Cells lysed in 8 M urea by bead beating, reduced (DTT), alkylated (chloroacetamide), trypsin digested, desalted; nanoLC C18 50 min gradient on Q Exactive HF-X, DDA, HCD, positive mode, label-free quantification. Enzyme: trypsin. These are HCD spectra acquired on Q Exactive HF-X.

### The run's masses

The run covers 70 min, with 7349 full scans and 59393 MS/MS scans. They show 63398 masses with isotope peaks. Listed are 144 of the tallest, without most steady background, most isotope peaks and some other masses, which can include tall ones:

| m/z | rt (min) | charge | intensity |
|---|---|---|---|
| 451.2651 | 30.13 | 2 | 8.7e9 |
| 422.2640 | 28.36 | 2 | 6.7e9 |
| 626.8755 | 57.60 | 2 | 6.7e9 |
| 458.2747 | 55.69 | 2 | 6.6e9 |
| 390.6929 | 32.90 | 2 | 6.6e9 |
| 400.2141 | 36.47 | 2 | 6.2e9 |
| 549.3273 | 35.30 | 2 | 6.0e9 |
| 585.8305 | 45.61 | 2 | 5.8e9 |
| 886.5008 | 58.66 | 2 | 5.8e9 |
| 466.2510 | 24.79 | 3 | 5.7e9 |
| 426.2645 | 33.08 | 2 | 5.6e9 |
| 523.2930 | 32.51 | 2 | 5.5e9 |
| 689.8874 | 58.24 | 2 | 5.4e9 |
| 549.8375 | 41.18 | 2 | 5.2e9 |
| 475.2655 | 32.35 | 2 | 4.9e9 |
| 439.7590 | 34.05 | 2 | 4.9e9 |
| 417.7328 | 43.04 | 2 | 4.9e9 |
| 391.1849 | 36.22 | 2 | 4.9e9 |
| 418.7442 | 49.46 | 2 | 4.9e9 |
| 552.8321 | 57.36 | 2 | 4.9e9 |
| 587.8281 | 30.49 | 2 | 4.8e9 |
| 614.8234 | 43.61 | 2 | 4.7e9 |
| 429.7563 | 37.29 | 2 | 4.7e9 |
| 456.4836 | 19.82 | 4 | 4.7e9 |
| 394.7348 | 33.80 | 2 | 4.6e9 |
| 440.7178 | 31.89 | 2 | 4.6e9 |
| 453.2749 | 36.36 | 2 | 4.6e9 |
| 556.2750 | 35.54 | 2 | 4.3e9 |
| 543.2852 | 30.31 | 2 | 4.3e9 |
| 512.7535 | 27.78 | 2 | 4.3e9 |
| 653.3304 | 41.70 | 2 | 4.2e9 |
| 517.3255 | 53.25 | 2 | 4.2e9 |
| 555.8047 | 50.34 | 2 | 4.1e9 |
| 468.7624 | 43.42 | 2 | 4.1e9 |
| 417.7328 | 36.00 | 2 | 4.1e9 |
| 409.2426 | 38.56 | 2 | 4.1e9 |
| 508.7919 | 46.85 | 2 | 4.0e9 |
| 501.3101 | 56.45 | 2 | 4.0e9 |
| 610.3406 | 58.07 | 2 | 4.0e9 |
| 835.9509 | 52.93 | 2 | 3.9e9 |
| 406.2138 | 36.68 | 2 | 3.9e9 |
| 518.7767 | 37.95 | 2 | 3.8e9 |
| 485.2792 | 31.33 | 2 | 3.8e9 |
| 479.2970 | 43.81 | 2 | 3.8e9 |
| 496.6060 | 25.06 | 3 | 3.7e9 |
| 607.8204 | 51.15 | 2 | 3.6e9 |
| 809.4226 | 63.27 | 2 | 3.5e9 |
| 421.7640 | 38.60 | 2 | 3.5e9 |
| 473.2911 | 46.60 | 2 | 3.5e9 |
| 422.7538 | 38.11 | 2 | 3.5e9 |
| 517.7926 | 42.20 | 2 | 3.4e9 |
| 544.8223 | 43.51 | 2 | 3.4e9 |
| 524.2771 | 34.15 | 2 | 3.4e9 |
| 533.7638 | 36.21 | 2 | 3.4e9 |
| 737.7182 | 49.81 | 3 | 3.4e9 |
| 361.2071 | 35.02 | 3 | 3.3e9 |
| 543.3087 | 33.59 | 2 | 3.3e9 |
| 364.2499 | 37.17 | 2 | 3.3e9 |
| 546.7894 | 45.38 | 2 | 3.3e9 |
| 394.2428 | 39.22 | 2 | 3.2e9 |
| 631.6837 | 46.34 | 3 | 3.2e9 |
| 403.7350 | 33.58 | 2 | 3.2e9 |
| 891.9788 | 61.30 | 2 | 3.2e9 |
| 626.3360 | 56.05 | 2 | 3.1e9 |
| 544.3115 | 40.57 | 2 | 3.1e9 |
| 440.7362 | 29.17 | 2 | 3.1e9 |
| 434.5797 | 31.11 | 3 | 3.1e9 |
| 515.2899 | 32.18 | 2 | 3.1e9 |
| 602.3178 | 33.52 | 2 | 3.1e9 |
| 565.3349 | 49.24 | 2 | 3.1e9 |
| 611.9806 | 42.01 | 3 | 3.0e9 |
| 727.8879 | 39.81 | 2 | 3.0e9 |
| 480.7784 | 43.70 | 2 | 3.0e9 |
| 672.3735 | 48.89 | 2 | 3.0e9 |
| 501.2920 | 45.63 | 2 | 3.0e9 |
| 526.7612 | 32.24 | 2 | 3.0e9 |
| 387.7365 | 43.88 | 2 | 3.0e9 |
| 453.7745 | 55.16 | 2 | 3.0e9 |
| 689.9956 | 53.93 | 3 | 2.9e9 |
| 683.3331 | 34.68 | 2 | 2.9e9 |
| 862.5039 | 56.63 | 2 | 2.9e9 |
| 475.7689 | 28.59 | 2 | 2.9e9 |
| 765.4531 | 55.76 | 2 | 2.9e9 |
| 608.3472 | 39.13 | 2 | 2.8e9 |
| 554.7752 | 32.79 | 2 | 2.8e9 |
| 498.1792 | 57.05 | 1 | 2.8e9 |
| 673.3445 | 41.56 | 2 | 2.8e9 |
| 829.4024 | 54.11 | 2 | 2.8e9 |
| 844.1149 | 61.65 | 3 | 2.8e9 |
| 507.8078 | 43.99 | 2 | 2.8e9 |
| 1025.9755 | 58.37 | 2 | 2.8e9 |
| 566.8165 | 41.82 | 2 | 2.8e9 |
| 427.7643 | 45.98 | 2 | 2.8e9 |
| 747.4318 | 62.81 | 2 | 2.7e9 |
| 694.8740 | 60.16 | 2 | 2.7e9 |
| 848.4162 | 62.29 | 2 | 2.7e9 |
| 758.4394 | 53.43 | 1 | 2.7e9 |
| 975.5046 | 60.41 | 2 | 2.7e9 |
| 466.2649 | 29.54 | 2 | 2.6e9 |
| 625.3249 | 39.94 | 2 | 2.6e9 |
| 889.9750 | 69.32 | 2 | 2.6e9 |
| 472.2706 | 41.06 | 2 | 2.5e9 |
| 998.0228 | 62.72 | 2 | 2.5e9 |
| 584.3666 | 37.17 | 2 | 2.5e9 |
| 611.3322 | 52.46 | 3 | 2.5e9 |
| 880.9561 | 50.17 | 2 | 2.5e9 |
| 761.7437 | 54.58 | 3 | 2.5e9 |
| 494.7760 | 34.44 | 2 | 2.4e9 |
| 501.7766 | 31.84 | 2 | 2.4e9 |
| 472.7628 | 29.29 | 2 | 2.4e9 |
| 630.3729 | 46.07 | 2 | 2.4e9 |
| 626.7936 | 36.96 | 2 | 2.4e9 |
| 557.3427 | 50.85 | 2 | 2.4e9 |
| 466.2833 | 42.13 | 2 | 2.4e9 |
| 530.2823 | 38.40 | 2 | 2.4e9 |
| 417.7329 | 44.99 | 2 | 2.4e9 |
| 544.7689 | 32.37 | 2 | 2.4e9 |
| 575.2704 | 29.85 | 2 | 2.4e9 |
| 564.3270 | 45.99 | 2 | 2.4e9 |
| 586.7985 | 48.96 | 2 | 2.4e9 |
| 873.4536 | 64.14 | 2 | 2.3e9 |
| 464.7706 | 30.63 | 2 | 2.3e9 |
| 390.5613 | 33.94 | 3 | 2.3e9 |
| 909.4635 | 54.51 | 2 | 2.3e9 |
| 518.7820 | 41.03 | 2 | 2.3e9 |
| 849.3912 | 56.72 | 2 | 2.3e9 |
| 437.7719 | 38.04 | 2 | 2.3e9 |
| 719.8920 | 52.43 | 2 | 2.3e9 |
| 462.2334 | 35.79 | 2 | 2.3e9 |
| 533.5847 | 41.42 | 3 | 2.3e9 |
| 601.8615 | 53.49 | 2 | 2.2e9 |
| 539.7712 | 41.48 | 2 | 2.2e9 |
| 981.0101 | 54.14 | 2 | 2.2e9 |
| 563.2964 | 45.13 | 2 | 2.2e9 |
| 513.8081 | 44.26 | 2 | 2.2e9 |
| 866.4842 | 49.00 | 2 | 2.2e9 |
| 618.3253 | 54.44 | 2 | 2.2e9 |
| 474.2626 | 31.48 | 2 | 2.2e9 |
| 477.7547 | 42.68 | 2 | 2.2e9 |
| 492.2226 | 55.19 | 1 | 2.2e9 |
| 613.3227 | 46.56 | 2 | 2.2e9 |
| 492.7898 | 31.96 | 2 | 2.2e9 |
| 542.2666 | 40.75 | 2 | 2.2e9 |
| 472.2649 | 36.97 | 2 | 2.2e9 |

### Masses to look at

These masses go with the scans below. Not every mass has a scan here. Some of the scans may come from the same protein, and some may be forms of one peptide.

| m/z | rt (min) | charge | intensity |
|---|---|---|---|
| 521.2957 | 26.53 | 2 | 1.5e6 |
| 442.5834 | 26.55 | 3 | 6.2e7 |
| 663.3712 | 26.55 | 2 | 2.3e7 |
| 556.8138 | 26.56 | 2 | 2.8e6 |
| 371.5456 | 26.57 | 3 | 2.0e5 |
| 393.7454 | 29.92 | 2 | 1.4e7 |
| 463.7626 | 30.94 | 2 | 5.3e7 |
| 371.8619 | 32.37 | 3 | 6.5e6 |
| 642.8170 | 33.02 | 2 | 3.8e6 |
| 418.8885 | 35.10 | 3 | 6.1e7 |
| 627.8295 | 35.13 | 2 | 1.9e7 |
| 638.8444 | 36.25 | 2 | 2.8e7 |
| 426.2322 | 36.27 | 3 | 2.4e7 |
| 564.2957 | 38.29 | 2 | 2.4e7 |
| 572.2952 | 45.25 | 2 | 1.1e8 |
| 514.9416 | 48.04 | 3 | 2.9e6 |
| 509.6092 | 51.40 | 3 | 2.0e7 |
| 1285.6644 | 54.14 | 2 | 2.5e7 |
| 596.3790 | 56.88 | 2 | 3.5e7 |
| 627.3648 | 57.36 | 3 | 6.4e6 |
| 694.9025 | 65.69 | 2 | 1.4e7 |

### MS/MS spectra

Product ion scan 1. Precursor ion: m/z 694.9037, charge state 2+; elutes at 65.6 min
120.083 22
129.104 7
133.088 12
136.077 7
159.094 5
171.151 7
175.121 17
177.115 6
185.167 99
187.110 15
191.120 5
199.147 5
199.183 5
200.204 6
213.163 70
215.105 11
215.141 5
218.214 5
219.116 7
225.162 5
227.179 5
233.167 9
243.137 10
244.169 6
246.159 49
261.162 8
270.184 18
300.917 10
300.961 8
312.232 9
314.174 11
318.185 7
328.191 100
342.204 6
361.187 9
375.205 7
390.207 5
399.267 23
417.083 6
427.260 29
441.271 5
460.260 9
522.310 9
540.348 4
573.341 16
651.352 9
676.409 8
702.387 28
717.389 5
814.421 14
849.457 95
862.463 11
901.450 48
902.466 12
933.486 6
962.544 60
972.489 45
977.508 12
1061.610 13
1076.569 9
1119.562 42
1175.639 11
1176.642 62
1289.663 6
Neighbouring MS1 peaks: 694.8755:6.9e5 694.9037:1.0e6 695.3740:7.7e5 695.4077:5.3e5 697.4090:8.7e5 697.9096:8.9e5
Fragment matches: 175.121 -> y1; 246.159 -> y2; 361.187 -> y3; 460.260 -> y4; 573.341 -> y5; 702.387 -> y6; 849.457 -> y7; 962.544 -> y8; 1061.610 -> y9; 1176.642 -> y10; 213.163 -> b2; 328.191 -> b3; 427.260 -> b4; 540.348 -> b5; 522.310 -> y9-18^2+; 185.167 -> a2; 399.267 -> a4; 187.110 -> int VD-28; 215.105 -> int VD; 215.141 -> int EL-28; 233.167 -> int IF-28; 243.137 -> int EL; 261.162 -> int IF; 314.174 -> int VDV; 342.204 -> int ELV; 390.207 -> int IFE; 120.083 -> imm. F
Proposed peptide: LVDVIFELVDAR 0.99
Protein: Ribosome biogenesis GTPase A (ylqF, A0A9Q3SX00)
Likely also present: VGIFASYESFLR/2 at m/z 694.87, with 270.184 -> b3; 651.352 -> y5; 814.421 -> y6; 901.450 -> y7; 972.489 -> y8; 1119.562 -> y9; 1289.663 -> y11

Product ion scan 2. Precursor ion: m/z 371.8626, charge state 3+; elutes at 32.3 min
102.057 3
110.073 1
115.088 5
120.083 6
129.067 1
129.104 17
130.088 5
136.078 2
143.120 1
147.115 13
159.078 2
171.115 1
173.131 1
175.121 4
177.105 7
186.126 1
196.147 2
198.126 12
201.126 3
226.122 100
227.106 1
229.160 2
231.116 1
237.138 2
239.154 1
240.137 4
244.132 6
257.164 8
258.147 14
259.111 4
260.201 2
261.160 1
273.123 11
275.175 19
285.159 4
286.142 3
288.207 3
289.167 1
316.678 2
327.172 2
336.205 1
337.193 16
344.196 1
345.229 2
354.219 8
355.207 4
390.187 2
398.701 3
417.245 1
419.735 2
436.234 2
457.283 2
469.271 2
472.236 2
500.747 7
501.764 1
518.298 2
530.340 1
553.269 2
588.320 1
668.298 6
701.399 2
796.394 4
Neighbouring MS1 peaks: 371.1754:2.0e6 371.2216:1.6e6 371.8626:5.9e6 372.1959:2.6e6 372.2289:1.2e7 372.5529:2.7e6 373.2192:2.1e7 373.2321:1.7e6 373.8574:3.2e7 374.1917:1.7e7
Fragment matches: 147.115 -> y1; 553.269 -> y4; 668.298 -> y5; 796.394 -> y6; 398.701 -> y6^2+; 472.236 -> y7^2+; 500.747 -> y8^2+; 171.115 -> b2; 129.104 -> y1-18; 130.088 -> y1-17; 258.147 -> y2-18; 390.187 -> y6-17^2+; 143.120 -> a2; 102.057 -> imm. E; 120.083 -> imm. F; 136.078 -> imm. Y
Proposed peptide: LGFKDNYEK 0.99
Protein: Ribosome biogenesis GTPase A (ylqF, A0A9Q3SX00)

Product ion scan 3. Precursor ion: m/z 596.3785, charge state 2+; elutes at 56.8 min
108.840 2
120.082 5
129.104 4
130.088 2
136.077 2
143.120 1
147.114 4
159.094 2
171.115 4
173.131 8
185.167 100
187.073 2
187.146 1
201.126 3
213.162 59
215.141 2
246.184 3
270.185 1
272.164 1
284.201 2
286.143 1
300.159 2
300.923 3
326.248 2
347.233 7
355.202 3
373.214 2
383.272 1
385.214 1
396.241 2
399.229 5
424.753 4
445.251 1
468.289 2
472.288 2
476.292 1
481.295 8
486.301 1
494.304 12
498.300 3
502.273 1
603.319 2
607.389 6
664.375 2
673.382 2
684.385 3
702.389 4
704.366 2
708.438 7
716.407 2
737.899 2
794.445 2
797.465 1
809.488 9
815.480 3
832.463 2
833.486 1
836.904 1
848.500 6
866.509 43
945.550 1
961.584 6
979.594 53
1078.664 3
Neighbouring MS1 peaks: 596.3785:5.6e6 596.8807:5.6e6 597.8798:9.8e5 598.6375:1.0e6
Fragment matches: 147.114 -> y1; 246.184 -> y2; 347.233 -> y3; 494.304 -> y4; 607.389 -> y5; 708.438 -> y6; 809.488 -> y7; 866.509 -> y8; 979.594 -> y9; 1078.664 -> y10; 213.162 -> b2; 326.248 -> b3; 383.272 -> b4; 129.104 -> y1-18; 130.088 -> y1-17; 476.292 -> y4-18; 396.241 -> y7-18^2+; 848.500 -> y8-18; 424.753 -> y8-18^2+; 961.584 -> y9-18; 481.295 -> y9-18^2+; 185.167 -> a2; 143.120 -> int IG-28; 171.115 -> int IG; 173.131 -> int TV-28; 187.146 -> int TI-28; 201.126 -> int TV; 215.141 -> int TI; 270.185 -> int VIG; 272.164 -> int IGT; 373.214 -> int IGTT; 120.082 -> imm. F
Proposed peptide: LVIGTTIFTVK 0.99
Protein: Uncharacterized protein (C122C_1181, A0ABM9UZN1)

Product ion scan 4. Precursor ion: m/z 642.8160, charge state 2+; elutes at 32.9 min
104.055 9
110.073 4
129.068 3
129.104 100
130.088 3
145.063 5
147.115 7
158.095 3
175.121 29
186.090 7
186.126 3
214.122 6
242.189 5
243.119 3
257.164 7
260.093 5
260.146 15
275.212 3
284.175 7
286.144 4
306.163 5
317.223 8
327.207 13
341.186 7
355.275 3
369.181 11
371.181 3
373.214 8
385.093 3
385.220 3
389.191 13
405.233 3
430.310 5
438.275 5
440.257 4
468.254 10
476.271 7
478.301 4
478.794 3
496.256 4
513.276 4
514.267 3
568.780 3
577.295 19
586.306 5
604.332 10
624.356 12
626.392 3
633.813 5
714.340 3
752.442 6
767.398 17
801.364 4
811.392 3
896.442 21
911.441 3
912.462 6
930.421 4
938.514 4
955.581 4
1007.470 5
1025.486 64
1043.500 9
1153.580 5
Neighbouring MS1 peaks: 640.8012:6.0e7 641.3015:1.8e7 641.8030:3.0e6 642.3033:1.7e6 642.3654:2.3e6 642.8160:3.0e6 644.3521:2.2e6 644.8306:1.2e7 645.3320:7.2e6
Fragment matches: 175.121 -> y1; 306.163 -> y2; 405.233 -> y3; 476.271 -> y4; 604.332 -> y5; 767.398 -> y6; 896.442 -> y7; 1025.486 -> y8; 1153.580 -> y9; 577.295 -> y9^2+; 260.146 -> b2; 389.191 -> b3; 158.095 -> y1-17; 1007.470 -> y8-18; 568.780 -> y9-17^2+; 243.119 -> b2-17; 371.181 -> b3-18; 633.813 -> parent-18^2+; 104.055 -> imm. M
Proposed peptide: MKEEYQAVMR 0.99
Protein: mRNA interferase (C122C_0537, A0A9Q3XVF5)
Likely also present: IKIESPEDPEK/2 at m/z 642.85, with 147.115 -> y1; 242.189 -> b2; 355.275 -> b3; 373.214 -> y3; 714.340 -> y6; 930.421 -> y8; 1043.500 -> y9

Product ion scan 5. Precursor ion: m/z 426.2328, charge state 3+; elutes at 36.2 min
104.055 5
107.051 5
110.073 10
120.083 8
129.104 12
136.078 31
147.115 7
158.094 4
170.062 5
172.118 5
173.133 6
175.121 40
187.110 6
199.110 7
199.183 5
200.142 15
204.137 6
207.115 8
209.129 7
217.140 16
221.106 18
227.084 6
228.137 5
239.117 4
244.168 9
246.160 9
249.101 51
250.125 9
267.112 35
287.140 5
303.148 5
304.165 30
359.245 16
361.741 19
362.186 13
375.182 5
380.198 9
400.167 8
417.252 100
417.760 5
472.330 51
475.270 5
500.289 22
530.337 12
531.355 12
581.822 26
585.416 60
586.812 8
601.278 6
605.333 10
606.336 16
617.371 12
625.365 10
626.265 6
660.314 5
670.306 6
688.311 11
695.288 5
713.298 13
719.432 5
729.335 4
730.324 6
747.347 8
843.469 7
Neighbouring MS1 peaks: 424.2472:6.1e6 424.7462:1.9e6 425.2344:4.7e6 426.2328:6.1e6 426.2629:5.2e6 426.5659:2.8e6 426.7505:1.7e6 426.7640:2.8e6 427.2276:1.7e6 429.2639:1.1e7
Fragment matches: 175.121 -> y1; 304.165 -> y2; 417.252 -> y3; 209.129 -> y3^2+; 530.337 -> y4; 617.371 -> y5; 843.469 -> y7; 500.289 -> y8^2+; 581.822 -> y9^2+; 660.314 -> b5; 747.347 -> b6; 158.094 -> y1-17; 287.140 -> y2-17; 729.335 -> b6-18; 730.324 -> b6-17; 250.125 -> a2; 136.078 -> imm. Y
Proposed peptide: NYRPESIIER 0.99
Protein: Ribosome biogenesis GTPase A (ylqF, A0A9Q3SX00)
Likely also present: EHILLAR/2 at m/z 426.26, with 246.160 -> y2; 267.112 -> b2; 359.245 -> y3; 380.198 -> b3; 472.330 -> y4; 585.416 -> y5

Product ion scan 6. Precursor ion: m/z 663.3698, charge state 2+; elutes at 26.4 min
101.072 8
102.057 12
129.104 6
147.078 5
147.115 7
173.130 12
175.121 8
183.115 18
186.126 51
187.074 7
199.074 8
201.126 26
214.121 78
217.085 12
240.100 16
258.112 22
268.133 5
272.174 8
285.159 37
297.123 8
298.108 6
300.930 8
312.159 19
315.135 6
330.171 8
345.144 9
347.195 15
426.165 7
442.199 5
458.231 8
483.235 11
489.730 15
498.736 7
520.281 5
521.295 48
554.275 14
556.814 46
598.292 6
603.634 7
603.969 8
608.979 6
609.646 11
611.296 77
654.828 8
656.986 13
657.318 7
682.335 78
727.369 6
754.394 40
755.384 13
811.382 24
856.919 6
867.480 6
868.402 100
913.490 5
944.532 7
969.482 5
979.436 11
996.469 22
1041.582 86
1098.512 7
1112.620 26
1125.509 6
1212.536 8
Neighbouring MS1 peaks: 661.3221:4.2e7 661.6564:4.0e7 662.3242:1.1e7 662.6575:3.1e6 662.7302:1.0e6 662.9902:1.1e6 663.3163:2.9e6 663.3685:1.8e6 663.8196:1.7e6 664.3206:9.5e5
Fragment matches: 147.115 -> y1; 944.532 -> y9; 1041.582 -> y10; 521.295 -> y10^2+; 1112.620 -> y11; 556.814 -> y11^2+; 214.121 -> b2; 285.159 -> b3; 129.104 -> y1-18; 268.133 -> b3-17; 186.126 -> a2
Proposed peptide: NVAPTADRPGVTK 0.90
Protein: Ribosome biogenesis GTPase A (ylqF, A0A9Q3SX00)

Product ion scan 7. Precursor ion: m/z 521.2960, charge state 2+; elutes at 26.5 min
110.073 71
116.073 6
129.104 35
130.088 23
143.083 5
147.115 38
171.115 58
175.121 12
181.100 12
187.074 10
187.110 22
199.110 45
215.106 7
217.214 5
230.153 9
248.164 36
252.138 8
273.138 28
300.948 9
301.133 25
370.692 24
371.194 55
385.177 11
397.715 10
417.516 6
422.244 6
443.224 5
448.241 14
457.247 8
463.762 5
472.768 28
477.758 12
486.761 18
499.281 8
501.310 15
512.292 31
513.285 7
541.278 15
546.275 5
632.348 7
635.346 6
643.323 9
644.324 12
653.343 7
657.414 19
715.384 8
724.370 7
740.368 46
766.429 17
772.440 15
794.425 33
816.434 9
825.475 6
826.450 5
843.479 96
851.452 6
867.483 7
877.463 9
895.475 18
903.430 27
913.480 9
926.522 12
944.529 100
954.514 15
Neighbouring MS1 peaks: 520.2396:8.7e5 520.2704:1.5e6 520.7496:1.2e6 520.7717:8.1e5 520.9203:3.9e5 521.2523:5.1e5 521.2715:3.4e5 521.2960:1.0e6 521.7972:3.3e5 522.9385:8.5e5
Fragment matches: 147.115 -> y1; 248.164 -> y2; 501.310 -> y5; 657.414 -> y6; 772.440 -> y7; 843.479 -> y8; 422.244 -> y8^2+; 944.529 -> y9; 472.768 -> y9^2+; 199.110 -> b2; 385.177 -> b4; 541.278 -> b5; 794.425 -> b8; 397.715 -> b8^2+; 895.475 -> b9; 448.241 -> b9^2+; 129.104 -> y1-18; 130.088 -> y1-17; 230.153 -> y2-18; 825.475 -> y8-18; 826.450 -> y8-17; 926.522 -> y9-18; 463.762 -> y9-18^2+; 181.100 -> b2-18; 252.138 -> b3-18; 877.463 -> b9-18; 171.115 -> a2; 513.285 -> a5; 766.429 -> a8; 867.483 -> a9; 512.292 -> parent-18^2+; 187.074 -> int AD
Proposed peptide: PTADRPGVTK 0.99
Protein: Ribosome biogenesis GTPase A (ylqF, A0A9Q3SX00)

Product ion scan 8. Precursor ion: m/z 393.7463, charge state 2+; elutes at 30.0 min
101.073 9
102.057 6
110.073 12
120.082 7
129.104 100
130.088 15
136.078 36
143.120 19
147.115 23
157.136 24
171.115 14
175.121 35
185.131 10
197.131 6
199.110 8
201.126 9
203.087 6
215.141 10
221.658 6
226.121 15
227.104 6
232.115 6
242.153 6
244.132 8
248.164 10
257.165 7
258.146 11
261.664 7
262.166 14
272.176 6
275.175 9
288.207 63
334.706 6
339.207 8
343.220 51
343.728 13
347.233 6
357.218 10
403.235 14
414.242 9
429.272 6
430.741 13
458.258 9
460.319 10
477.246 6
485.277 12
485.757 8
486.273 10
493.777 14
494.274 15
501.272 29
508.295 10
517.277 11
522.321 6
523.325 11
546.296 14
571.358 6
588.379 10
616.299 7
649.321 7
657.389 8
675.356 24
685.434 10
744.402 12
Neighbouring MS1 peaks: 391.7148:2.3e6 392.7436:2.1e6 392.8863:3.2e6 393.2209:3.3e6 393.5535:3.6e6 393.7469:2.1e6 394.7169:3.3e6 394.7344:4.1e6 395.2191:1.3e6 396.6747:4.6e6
Fragment matches: 147.115 -> y1; 248.164 -> y2; 347.233 -> y3; 460.319 -> y4; 588.379 -> y5; 685.434 -> y6; 343.220 -> y6^2+; 199.110 -> b2; 129.104 -> y1-18; 130.088 -> y1-17; 221.658 -> y4-18^2+; 571.358 -> y5-17; 334.706 -> y6-17^2+; 171.115 -> a2; 101.073 -> imm. Q
Proposed peptide: TPQLVTK 0.99
Protein: Ribosome biogenesis GTPase A (ylqF, A0A9Q3SX00)

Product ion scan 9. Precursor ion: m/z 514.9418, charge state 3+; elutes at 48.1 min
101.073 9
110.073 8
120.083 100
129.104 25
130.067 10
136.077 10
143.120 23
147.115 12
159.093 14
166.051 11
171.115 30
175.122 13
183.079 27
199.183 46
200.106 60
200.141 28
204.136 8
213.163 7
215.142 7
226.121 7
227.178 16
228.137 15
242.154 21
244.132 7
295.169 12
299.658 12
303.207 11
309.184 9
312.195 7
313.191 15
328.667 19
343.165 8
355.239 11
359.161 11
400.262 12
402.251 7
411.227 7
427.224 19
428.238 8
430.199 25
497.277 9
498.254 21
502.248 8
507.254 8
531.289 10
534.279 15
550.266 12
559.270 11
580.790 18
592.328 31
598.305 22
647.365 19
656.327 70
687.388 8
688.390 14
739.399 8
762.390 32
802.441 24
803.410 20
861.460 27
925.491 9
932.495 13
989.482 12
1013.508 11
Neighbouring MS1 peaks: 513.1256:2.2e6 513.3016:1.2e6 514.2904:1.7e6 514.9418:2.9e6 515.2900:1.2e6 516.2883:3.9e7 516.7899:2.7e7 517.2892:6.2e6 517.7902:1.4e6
Fragment matches: 147.115 -> y1; 502.248 -> y4; 559.270 -> y5; 656.327 -> y6; 328.667 -> y6^2+; 989.482 -> y8; 200.106 -> b2; 313.191 -> b3; 129.104 -> y1-18; 200.141 -> y2-18; 592.328 -> y6-64; 739.399 -> y7-64; 183.079 -> b2-17; 355.239 -> int QII; 101.073 -> imm. Q; 110.073 -> imm. H; 120.083 -> imm. F; 159.093 -> imm. W
Proposed peptide: AQIIQWFPGHM(ox)AK 0.99
Protein: Ribosome biogenesis GTPase A (ylqF, A0A9Q3SX00)

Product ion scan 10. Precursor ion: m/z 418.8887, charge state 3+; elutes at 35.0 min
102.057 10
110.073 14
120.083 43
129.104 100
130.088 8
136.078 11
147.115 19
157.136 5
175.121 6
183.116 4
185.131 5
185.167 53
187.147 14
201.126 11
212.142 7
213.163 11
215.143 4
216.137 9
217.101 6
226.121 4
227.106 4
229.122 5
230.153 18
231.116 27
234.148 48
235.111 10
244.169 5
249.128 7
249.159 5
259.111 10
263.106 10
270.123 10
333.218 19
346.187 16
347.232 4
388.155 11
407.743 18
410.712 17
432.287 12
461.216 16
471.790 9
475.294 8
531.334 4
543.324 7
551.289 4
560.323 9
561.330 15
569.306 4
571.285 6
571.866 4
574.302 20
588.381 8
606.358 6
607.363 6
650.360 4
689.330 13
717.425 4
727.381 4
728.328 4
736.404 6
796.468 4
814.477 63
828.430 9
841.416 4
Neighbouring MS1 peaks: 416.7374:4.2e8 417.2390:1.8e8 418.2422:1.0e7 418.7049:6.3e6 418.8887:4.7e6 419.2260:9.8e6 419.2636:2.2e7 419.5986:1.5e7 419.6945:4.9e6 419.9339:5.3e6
Fragment matches: 270.123 -> y2; 728.328 -> y6; 841.416 -> y7; 571.285 -> y10^2+; 110.073 -> imm. H
Proposed peptide: LGDKLEDTIHN 0.90
Protein: Uncharacterized protein (C122C_1181, A0ABM9UZN1)

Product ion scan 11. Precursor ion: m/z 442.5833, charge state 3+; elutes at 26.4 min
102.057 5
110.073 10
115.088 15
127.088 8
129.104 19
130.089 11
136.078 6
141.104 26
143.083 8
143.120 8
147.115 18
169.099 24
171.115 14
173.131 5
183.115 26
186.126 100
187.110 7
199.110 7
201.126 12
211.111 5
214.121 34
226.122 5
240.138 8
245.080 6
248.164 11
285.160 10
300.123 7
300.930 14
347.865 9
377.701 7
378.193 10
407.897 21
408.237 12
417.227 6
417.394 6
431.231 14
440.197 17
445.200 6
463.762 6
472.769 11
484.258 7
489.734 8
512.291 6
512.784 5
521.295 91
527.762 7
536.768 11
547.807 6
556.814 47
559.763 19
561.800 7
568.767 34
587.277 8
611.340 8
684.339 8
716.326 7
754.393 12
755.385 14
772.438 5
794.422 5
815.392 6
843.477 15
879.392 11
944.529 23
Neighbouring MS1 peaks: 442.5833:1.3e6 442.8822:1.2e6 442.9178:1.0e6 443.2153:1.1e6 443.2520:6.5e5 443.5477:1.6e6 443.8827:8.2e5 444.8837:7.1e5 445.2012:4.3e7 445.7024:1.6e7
The same neutral mass as scan 6, in a different charge state and at about the same time. Recurring here: scan 6's b2, b3, y1, y9, y10^2+ and y11^2+.
Fragment matches: 147.115 -> y1; 248.164 -> y2; 772.438 -> y7; 843.477 -> y8; 944.529 -> y9; 472.769 -> y9^2+; 521.295 -> y10^2+; 347.865 -> y10^3+; 556.814 -> y11^2+; 214.121 -> b2; 285.160 -> b3; 129.104 -> y1-18; 130.089 -> y1-17; 463.762 -> y9-18^2+; 512.291 -> y10-18^2+; 512.784 -> y10-17^2+; 547.807 -> y11-18^2+; 186.126 -> a2; 141.104 -> int AP-28; 143.120 -> int VA-28; 169.099 -> int AP; 171.115 -> int VA; 173.131 -> int VT-28; 183.115 -> int VT-18; 199.110 -> int PT; 201.126 -> int VT
Proposed peptide: NVAPTADRPGVTK 0.99
Protein: Ribosome biogenesis GTPase A (ylqF, A0A9Q3SX00)

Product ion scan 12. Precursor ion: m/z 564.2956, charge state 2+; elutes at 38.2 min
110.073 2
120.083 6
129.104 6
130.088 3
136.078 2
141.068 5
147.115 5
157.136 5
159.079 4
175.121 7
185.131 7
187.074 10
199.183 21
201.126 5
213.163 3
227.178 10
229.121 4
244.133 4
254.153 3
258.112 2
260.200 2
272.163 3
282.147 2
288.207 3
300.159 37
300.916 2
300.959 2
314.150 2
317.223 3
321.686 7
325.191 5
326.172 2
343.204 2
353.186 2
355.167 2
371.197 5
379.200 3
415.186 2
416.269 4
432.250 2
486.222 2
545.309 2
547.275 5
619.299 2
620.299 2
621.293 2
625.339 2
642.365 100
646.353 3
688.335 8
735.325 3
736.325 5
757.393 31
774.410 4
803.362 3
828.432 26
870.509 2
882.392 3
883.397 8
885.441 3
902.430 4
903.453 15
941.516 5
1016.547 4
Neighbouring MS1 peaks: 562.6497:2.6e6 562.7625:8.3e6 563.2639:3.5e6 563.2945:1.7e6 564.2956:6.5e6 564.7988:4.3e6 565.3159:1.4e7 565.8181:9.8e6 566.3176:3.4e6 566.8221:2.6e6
Fragment matches: 175.121 -> y1; 288.207 -> y2; 416.269 -> y3; 545.309 -> y4; 642.365 -> y5; 321.686 -> y5^2+; 757.393 -> y6; 379.200 -> y6^2+; 828.432 -> y7; 941.516 -> y8; 187.074 -> b2; 300.159 -> b3; 371.197 -> b4; 486.222 -> b5; 625.339 -> y5-17; 282.147 -> b3-18; 353.186 -> b4-18; 159.079 -> a2; 272.163 -> a3; 343.204 -> a4; 157.136 -> int LA-28; 185.131 -> int LA; 201.126 -> int DL-28; 229.121 -> int DL; 258.112 -> int EQ; 355.167 -> int PEQ; 415.186 -> int DLAD
Proposed peptide: ADLADPEQIR 0.99
Protein: Ribosome biogenesis GTPase A (ylqF, A0A9Q3SX00)

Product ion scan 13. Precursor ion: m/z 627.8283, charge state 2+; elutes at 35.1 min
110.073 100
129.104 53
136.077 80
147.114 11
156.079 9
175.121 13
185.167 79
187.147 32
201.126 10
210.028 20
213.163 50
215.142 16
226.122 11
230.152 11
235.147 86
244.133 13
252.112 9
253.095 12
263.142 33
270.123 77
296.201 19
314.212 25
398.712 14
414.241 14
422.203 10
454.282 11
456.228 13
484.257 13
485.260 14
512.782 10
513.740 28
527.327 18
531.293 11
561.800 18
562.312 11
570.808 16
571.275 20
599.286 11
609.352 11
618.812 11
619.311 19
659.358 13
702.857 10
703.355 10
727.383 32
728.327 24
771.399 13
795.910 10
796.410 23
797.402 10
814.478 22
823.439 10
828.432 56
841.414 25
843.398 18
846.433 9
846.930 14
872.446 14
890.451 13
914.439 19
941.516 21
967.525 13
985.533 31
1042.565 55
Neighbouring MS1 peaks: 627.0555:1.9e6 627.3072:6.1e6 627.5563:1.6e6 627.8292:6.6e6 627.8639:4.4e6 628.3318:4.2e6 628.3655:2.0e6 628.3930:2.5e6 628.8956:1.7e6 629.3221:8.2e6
Same neutral mass as scan 10, at another charge and at about the same time. Recurring here: that scan's y2, y6 and y7.
Fragment matches: 270.123 -> y2; 484.257 -> y4; 599.286 -> y5; 728.327 -> y6; 841.414 -> y7; 485.260 -> y8^2+; 414.241 -> b4; 527.327 -> b5; 771.399 -> b7; 872.446 -> b8; 985.533 -> b9; 561.800 -> b10^2+; 252.112 -> y2-18; 253.095 -> y2-17; 967.525 -> b9-18; 619.311 -> parent-17^2+; 110.073 -> imm. H
Proposed peptide: LGDKLEDTIHN 0.99
Protein: Uncharacterized protein (C122C_1181, A0ABM9UZN1)
Likely also present: IVTLTGTDAHVK/2 at m/z 627.86, with 147.114 -> y1; 213.163 -> b2; 314.212 -> b3; 454.282 -> y4; 727.383 -> y7; 828.432 -> y8; 941.516 -> y9; 1042.565 -> y10

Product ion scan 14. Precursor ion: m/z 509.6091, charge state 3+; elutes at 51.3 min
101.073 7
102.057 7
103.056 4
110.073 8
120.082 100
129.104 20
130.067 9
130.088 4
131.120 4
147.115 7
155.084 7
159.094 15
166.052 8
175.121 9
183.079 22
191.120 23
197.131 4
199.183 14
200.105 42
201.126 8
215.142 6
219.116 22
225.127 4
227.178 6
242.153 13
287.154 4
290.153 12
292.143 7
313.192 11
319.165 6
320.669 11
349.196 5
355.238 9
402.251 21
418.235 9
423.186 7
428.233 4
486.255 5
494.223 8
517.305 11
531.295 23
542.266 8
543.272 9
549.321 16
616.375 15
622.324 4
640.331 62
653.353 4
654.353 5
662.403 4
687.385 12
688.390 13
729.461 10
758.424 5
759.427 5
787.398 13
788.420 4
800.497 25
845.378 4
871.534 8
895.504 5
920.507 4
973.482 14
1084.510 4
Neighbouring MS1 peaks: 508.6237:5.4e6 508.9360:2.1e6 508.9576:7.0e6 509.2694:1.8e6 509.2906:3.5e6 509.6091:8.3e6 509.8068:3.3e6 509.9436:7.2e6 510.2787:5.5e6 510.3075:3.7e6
Against scan 9, the neutral mass is about 16.00 Da lighter. Recurring here: that scan's b2, b3 and y1. Shifted by that mass, divided by the ion's charge: that scan's y4 to 486.255, y5 to 543.272, y6 to 640.331, y6^2+ to 320.669, y8 to 973.482.
Fragment matches: 147.115 -> y1; 349.196 -> y3; 486.255 -> y4; 543.272 -> y5; 640.331 -> y6; 320.669 -> y6^2+; 787.398 -> y7; 973.482 -> y8; 200.105 -> b2; 313.192 -> b3; 129.104 -> y1-18; 130.088 -> y1-17; 201.126 -> y2-17; 1084.510 -> y9-17; 183.079 -> b2-17; 155.084 -> int PG; 199.183 -> int II-28; 227.178 -> int II; 242.153 -> int QI; 292.143 -> int PGH; 355.238 -> int QII; 423.186 -> int PGHM; 428.233 -> int IQW; 494.223 -> int PGHMA; 101.073 -> imm. Q; 110.073 -> imm. H; 120.082 -> imm. F; 159.094 -> imm. W
Proposed peptide: AQIIQWFPGHMAK 0.99
Protein: Ribosome biogenesis GTPase A (ylqF, A0A9Q3SX00)
Likely also present: FAALVVVGDK/2 at m/z 509.81, with 219.116 -> b2; 290.153 -> b3; 319.165 -> y3; 418.235 -> y4; 517.305 -> y5; 616.375 -> y6; 729.461 -> y7; 800.497 -> y8; 871.534 -> y9

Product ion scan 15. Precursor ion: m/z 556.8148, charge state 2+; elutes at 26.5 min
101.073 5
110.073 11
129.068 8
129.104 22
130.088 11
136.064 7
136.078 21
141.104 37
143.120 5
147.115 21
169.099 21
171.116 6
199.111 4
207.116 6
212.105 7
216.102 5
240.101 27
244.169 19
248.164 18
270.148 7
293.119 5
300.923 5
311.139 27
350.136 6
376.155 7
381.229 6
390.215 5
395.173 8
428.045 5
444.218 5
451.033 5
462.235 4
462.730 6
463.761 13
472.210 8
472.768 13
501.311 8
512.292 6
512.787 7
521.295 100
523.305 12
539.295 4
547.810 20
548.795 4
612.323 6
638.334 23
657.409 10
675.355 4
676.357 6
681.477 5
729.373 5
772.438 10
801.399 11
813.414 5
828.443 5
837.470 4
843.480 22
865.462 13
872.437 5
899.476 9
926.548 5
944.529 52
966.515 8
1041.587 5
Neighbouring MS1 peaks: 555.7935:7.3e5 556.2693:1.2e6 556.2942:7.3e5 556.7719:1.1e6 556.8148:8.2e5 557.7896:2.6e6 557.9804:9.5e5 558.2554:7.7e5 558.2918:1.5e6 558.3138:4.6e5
Relative to scan 7, this peptide measures about 71.04 Da heavier. The two peak together, so the shorter may have broken off the longer in the ion source. Shared peaks include that scan's y1, y2, y5, y6, y7, y8, y9 and y9^2+. Shifted by that mass: that scan's b2 to 270.148 (b3 here), b5 to 612.323 (b6 here), b8 to 865.462 (b9 here), b9 to 966.515 (b10 here).
Fragment matches: 147.115 -> y1; 248.164 -> y2; 501.311 -> y5; 657.409 -> y6; 772.438 -> y7; 843.480 -> y8; 944.529 -> y9; 472.768 -> y9^2+; 1041.587 -> y10; 521.295 -> y10^2+; 169.099 -> b2; 270.148 -> b3; 612.323 -> b6; 865.462 -> b9; 966.515 -> b10; 129.104 -> y1-18; 130.088 -> y1-17; 463.761 -> y9-18^2+; 512.292 -> y10-18^2+; 512.787 -> y10-17^2+; 141.104 -> a2; 837.470 -> a9; 547.810 -> parent-18^2+; 171.116 -> int PT-28; 199.111 -> int PT; 638.334 -> int PTADRP
Proposed peptide: APTADRPGVTK 0.99
Protein: Ribosome biogenesis GTPase A (ylqF, A0A9Q3SX00)

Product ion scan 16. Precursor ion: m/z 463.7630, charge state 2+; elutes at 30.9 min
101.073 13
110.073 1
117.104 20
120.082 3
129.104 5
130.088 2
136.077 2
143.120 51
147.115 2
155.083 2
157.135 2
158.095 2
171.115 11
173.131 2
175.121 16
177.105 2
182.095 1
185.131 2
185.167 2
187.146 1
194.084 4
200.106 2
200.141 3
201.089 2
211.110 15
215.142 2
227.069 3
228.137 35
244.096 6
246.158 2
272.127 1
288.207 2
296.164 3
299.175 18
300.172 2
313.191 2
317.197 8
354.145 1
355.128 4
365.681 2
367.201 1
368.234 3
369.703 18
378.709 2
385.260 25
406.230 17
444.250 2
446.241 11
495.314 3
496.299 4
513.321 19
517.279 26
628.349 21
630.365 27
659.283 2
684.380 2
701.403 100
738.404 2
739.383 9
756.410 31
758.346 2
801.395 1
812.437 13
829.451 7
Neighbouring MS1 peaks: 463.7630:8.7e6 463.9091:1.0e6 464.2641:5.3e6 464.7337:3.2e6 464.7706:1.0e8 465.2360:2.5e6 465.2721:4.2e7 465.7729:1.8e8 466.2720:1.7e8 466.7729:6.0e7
Fragment matches: 175.121 -> y1; 288.207 -> y2; 385.260 -> y3; 513.321 -> y4; 628.349 -> y5; 756.410 -> y6; 378.709 -> y6^2+; 171.115 -> b2; 299.175 -> b3; 158.095 -> y1-17; 368.234 -> y3-17; 495.314 -> y4-18; 496.299 -> y4-17; 738.404 -> y6-18; 739.383 -> y6-17; 369.703 -> y6-18^2+; 143.120 -> a2; 101.073 -> imm. Q
Proposed peptide: GIQDQPIR 0.99
Protein: Ribosome biogenesis GTPase A (ylqF, A0A9Q3SX00)

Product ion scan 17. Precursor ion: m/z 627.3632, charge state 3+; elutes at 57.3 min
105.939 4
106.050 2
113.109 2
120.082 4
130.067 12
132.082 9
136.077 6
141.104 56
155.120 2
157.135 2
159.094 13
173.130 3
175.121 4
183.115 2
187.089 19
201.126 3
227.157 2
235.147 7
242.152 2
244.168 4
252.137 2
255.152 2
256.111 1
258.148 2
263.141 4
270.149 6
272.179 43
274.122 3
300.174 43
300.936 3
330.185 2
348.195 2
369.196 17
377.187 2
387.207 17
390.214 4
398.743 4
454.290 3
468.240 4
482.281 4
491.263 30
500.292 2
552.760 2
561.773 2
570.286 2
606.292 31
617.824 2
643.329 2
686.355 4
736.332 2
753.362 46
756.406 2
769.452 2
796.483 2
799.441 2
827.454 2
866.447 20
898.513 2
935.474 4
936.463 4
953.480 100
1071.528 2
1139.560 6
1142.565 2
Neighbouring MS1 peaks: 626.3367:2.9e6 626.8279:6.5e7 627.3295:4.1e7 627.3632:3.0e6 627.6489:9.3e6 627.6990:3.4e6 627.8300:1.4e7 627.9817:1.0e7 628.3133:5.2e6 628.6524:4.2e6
Fragment matches: 244.168 -> y2; 796.483 -> y7; 398.743 -> y7^2+; 769.452 -> b7; 491.263 -> y9-17^2+; 159.094 -> imm. W
Proposed peptide: TPTKLDLLDSPGVLWPK 0.60 or another sequence or form 0.40
Protein: Ribosome biogenesis GTPase A (ylqF, A0A9Q3SX00), if the peptide is right

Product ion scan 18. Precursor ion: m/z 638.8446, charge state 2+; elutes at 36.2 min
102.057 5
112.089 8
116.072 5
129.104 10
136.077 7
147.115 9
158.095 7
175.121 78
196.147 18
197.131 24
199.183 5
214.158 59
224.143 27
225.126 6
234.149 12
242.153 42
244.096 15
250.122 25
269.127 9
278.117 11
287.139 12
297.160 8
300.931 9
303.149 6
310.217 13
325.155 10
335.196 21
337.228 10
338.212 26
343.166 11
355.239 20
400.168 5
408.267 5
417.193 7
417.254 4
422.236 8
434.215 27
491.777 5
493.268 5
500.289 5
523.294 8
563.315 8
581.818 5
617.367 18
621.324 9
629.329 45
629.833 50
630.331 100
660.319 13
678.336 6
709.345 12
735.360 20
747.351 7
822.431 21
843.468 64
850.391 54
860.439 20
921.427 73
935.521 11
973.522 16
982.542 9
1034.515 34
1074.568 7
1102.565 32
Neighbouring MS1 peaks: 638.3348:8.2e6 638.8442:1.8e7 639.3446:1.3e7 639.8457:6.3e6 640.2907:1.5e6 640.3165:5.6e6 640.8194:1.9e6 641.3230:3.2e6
Same neutral mass as scan 5, at another charge and at about the same time. Shared peaks include scan 5's b5, b6, y1, y3, y5, y7, y8^2+ and y9^2+.
Fragment matches: 175.121 -> y1; 417.254 -> y3; 617.367 -> y5; 843.468 -> y7; 422.236 -> y7^2+; 500.289 -> y8^2+; 581.818 -> y9^2+; 278.117 -> b2; 434.215 -> b3; 660.319 -> b5; 747.351 -> b6; 860.439 -> b7; 973.522 -> b8; 1102.565 -> b9; 158.095 -> y1-17; 287.139 -> y2-17; 982.542 -> y8-17; 491.777 -> y8-17^2+; 417.193 -> b3-17; 250.122 -> a2; 1074.568 -> a9; 629.833 -> parent-18^2+; 630.331 -> parent-17^2+; 102.057 -> imm. E; 112.089 -> imm. R-17; 136.077 -> imm. Y
Proposed peptide: NYRPESIIER 0.99
Protein: Ribosome biogenesis GTPase A (ylqF, A0A9Q3SX00)
Likely also present: QLIADGDEVTSK/2 at m/z 638.33, with 147.115 -> y1; 234.149 -> y2; 242.153 -> b2; 335.196 -> y3; 355.239 -> b3; 563.315 -> y5; 678.336 -> y6; 735.360 -> y7; 850.391 -> y8; 921.427 -> y9; 1034.515 -> y10

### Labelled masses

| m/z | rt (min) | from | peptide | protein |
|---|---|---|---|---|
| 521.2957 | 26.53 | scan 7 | PTADRPGVTK | ylqF |
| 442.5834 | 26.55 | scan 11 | NVAPTADRPGVTK | ylqF |
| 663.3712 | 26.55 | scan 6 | NVAPTADRPGVTK | ylqF |
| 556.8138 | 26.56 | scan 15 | APTADRPGVTK | ylqF |
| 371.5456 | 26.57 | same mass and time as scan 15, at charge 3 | APTADRPGVTK | ylqF |
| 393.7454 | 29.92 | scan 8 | TPQLVTK | ylqF |
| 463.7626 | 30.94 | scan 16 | GIQDQPIR | ylqF |
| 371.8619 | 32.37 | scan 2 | LGFKDNYEK | ylqF |
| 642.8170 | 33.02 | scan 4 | MKEEYQAVMR | mRNA interferase (A0A9Q3XVF5) |
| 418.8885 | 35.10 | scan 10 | LGDKLEDTIHN | Uncharacterized protein (A0ABM9UZN1) |
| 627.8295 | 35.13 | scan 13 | LGDKLEDTIHN | Uncharacterized protein (A0ABM9UZN1) |
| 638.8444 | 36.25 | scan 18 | NYRPESIIER | ylqF |
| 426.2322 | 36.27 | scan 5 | NYRPESIIER | ylqF |
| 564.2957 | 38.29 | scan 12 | ADLADPEQIR | ylqF |
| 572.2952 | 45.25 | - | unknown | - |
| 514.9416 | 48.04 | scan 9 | AQIIQWFPGHM(ox)AK | ylqF |
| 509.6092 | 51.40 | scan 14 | AQIIQWFPGHMAK | ylqF |
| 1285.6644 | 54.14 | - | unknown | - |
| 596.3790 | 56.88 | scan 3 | LVIGTTIFTVK | Uncharacterized protein (A0ABM9UZN1) |
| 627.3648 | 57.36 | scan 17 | TPTKLDLLDSPGVLWPK (uncertain) | ylqF, if the peptide is right |
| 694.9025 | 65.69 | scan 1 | LVDVIFELVDAR | ylqF |

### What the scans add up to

- Scans 1, 2, 5, 6, 7, 8, 9, 11, 12, 14, 15, 16 and 18: 10 peptides of Ribosome biogenesis GTPase A (ylqF, A0A9Q3SX00). These scans cover residues 2-14, 25-36, 62-71, 94-100, 117-124, 146-158, 217-226 and 249-257 of its 284 residues. Scan 17 may belong here too.
- Scans 3, 10 and 13: 2 peptides of Uncharacterized protein (C122C_1181, A0ABM9UZN1). These scans cover residues 19-29 and 34-44 of its 44 residues.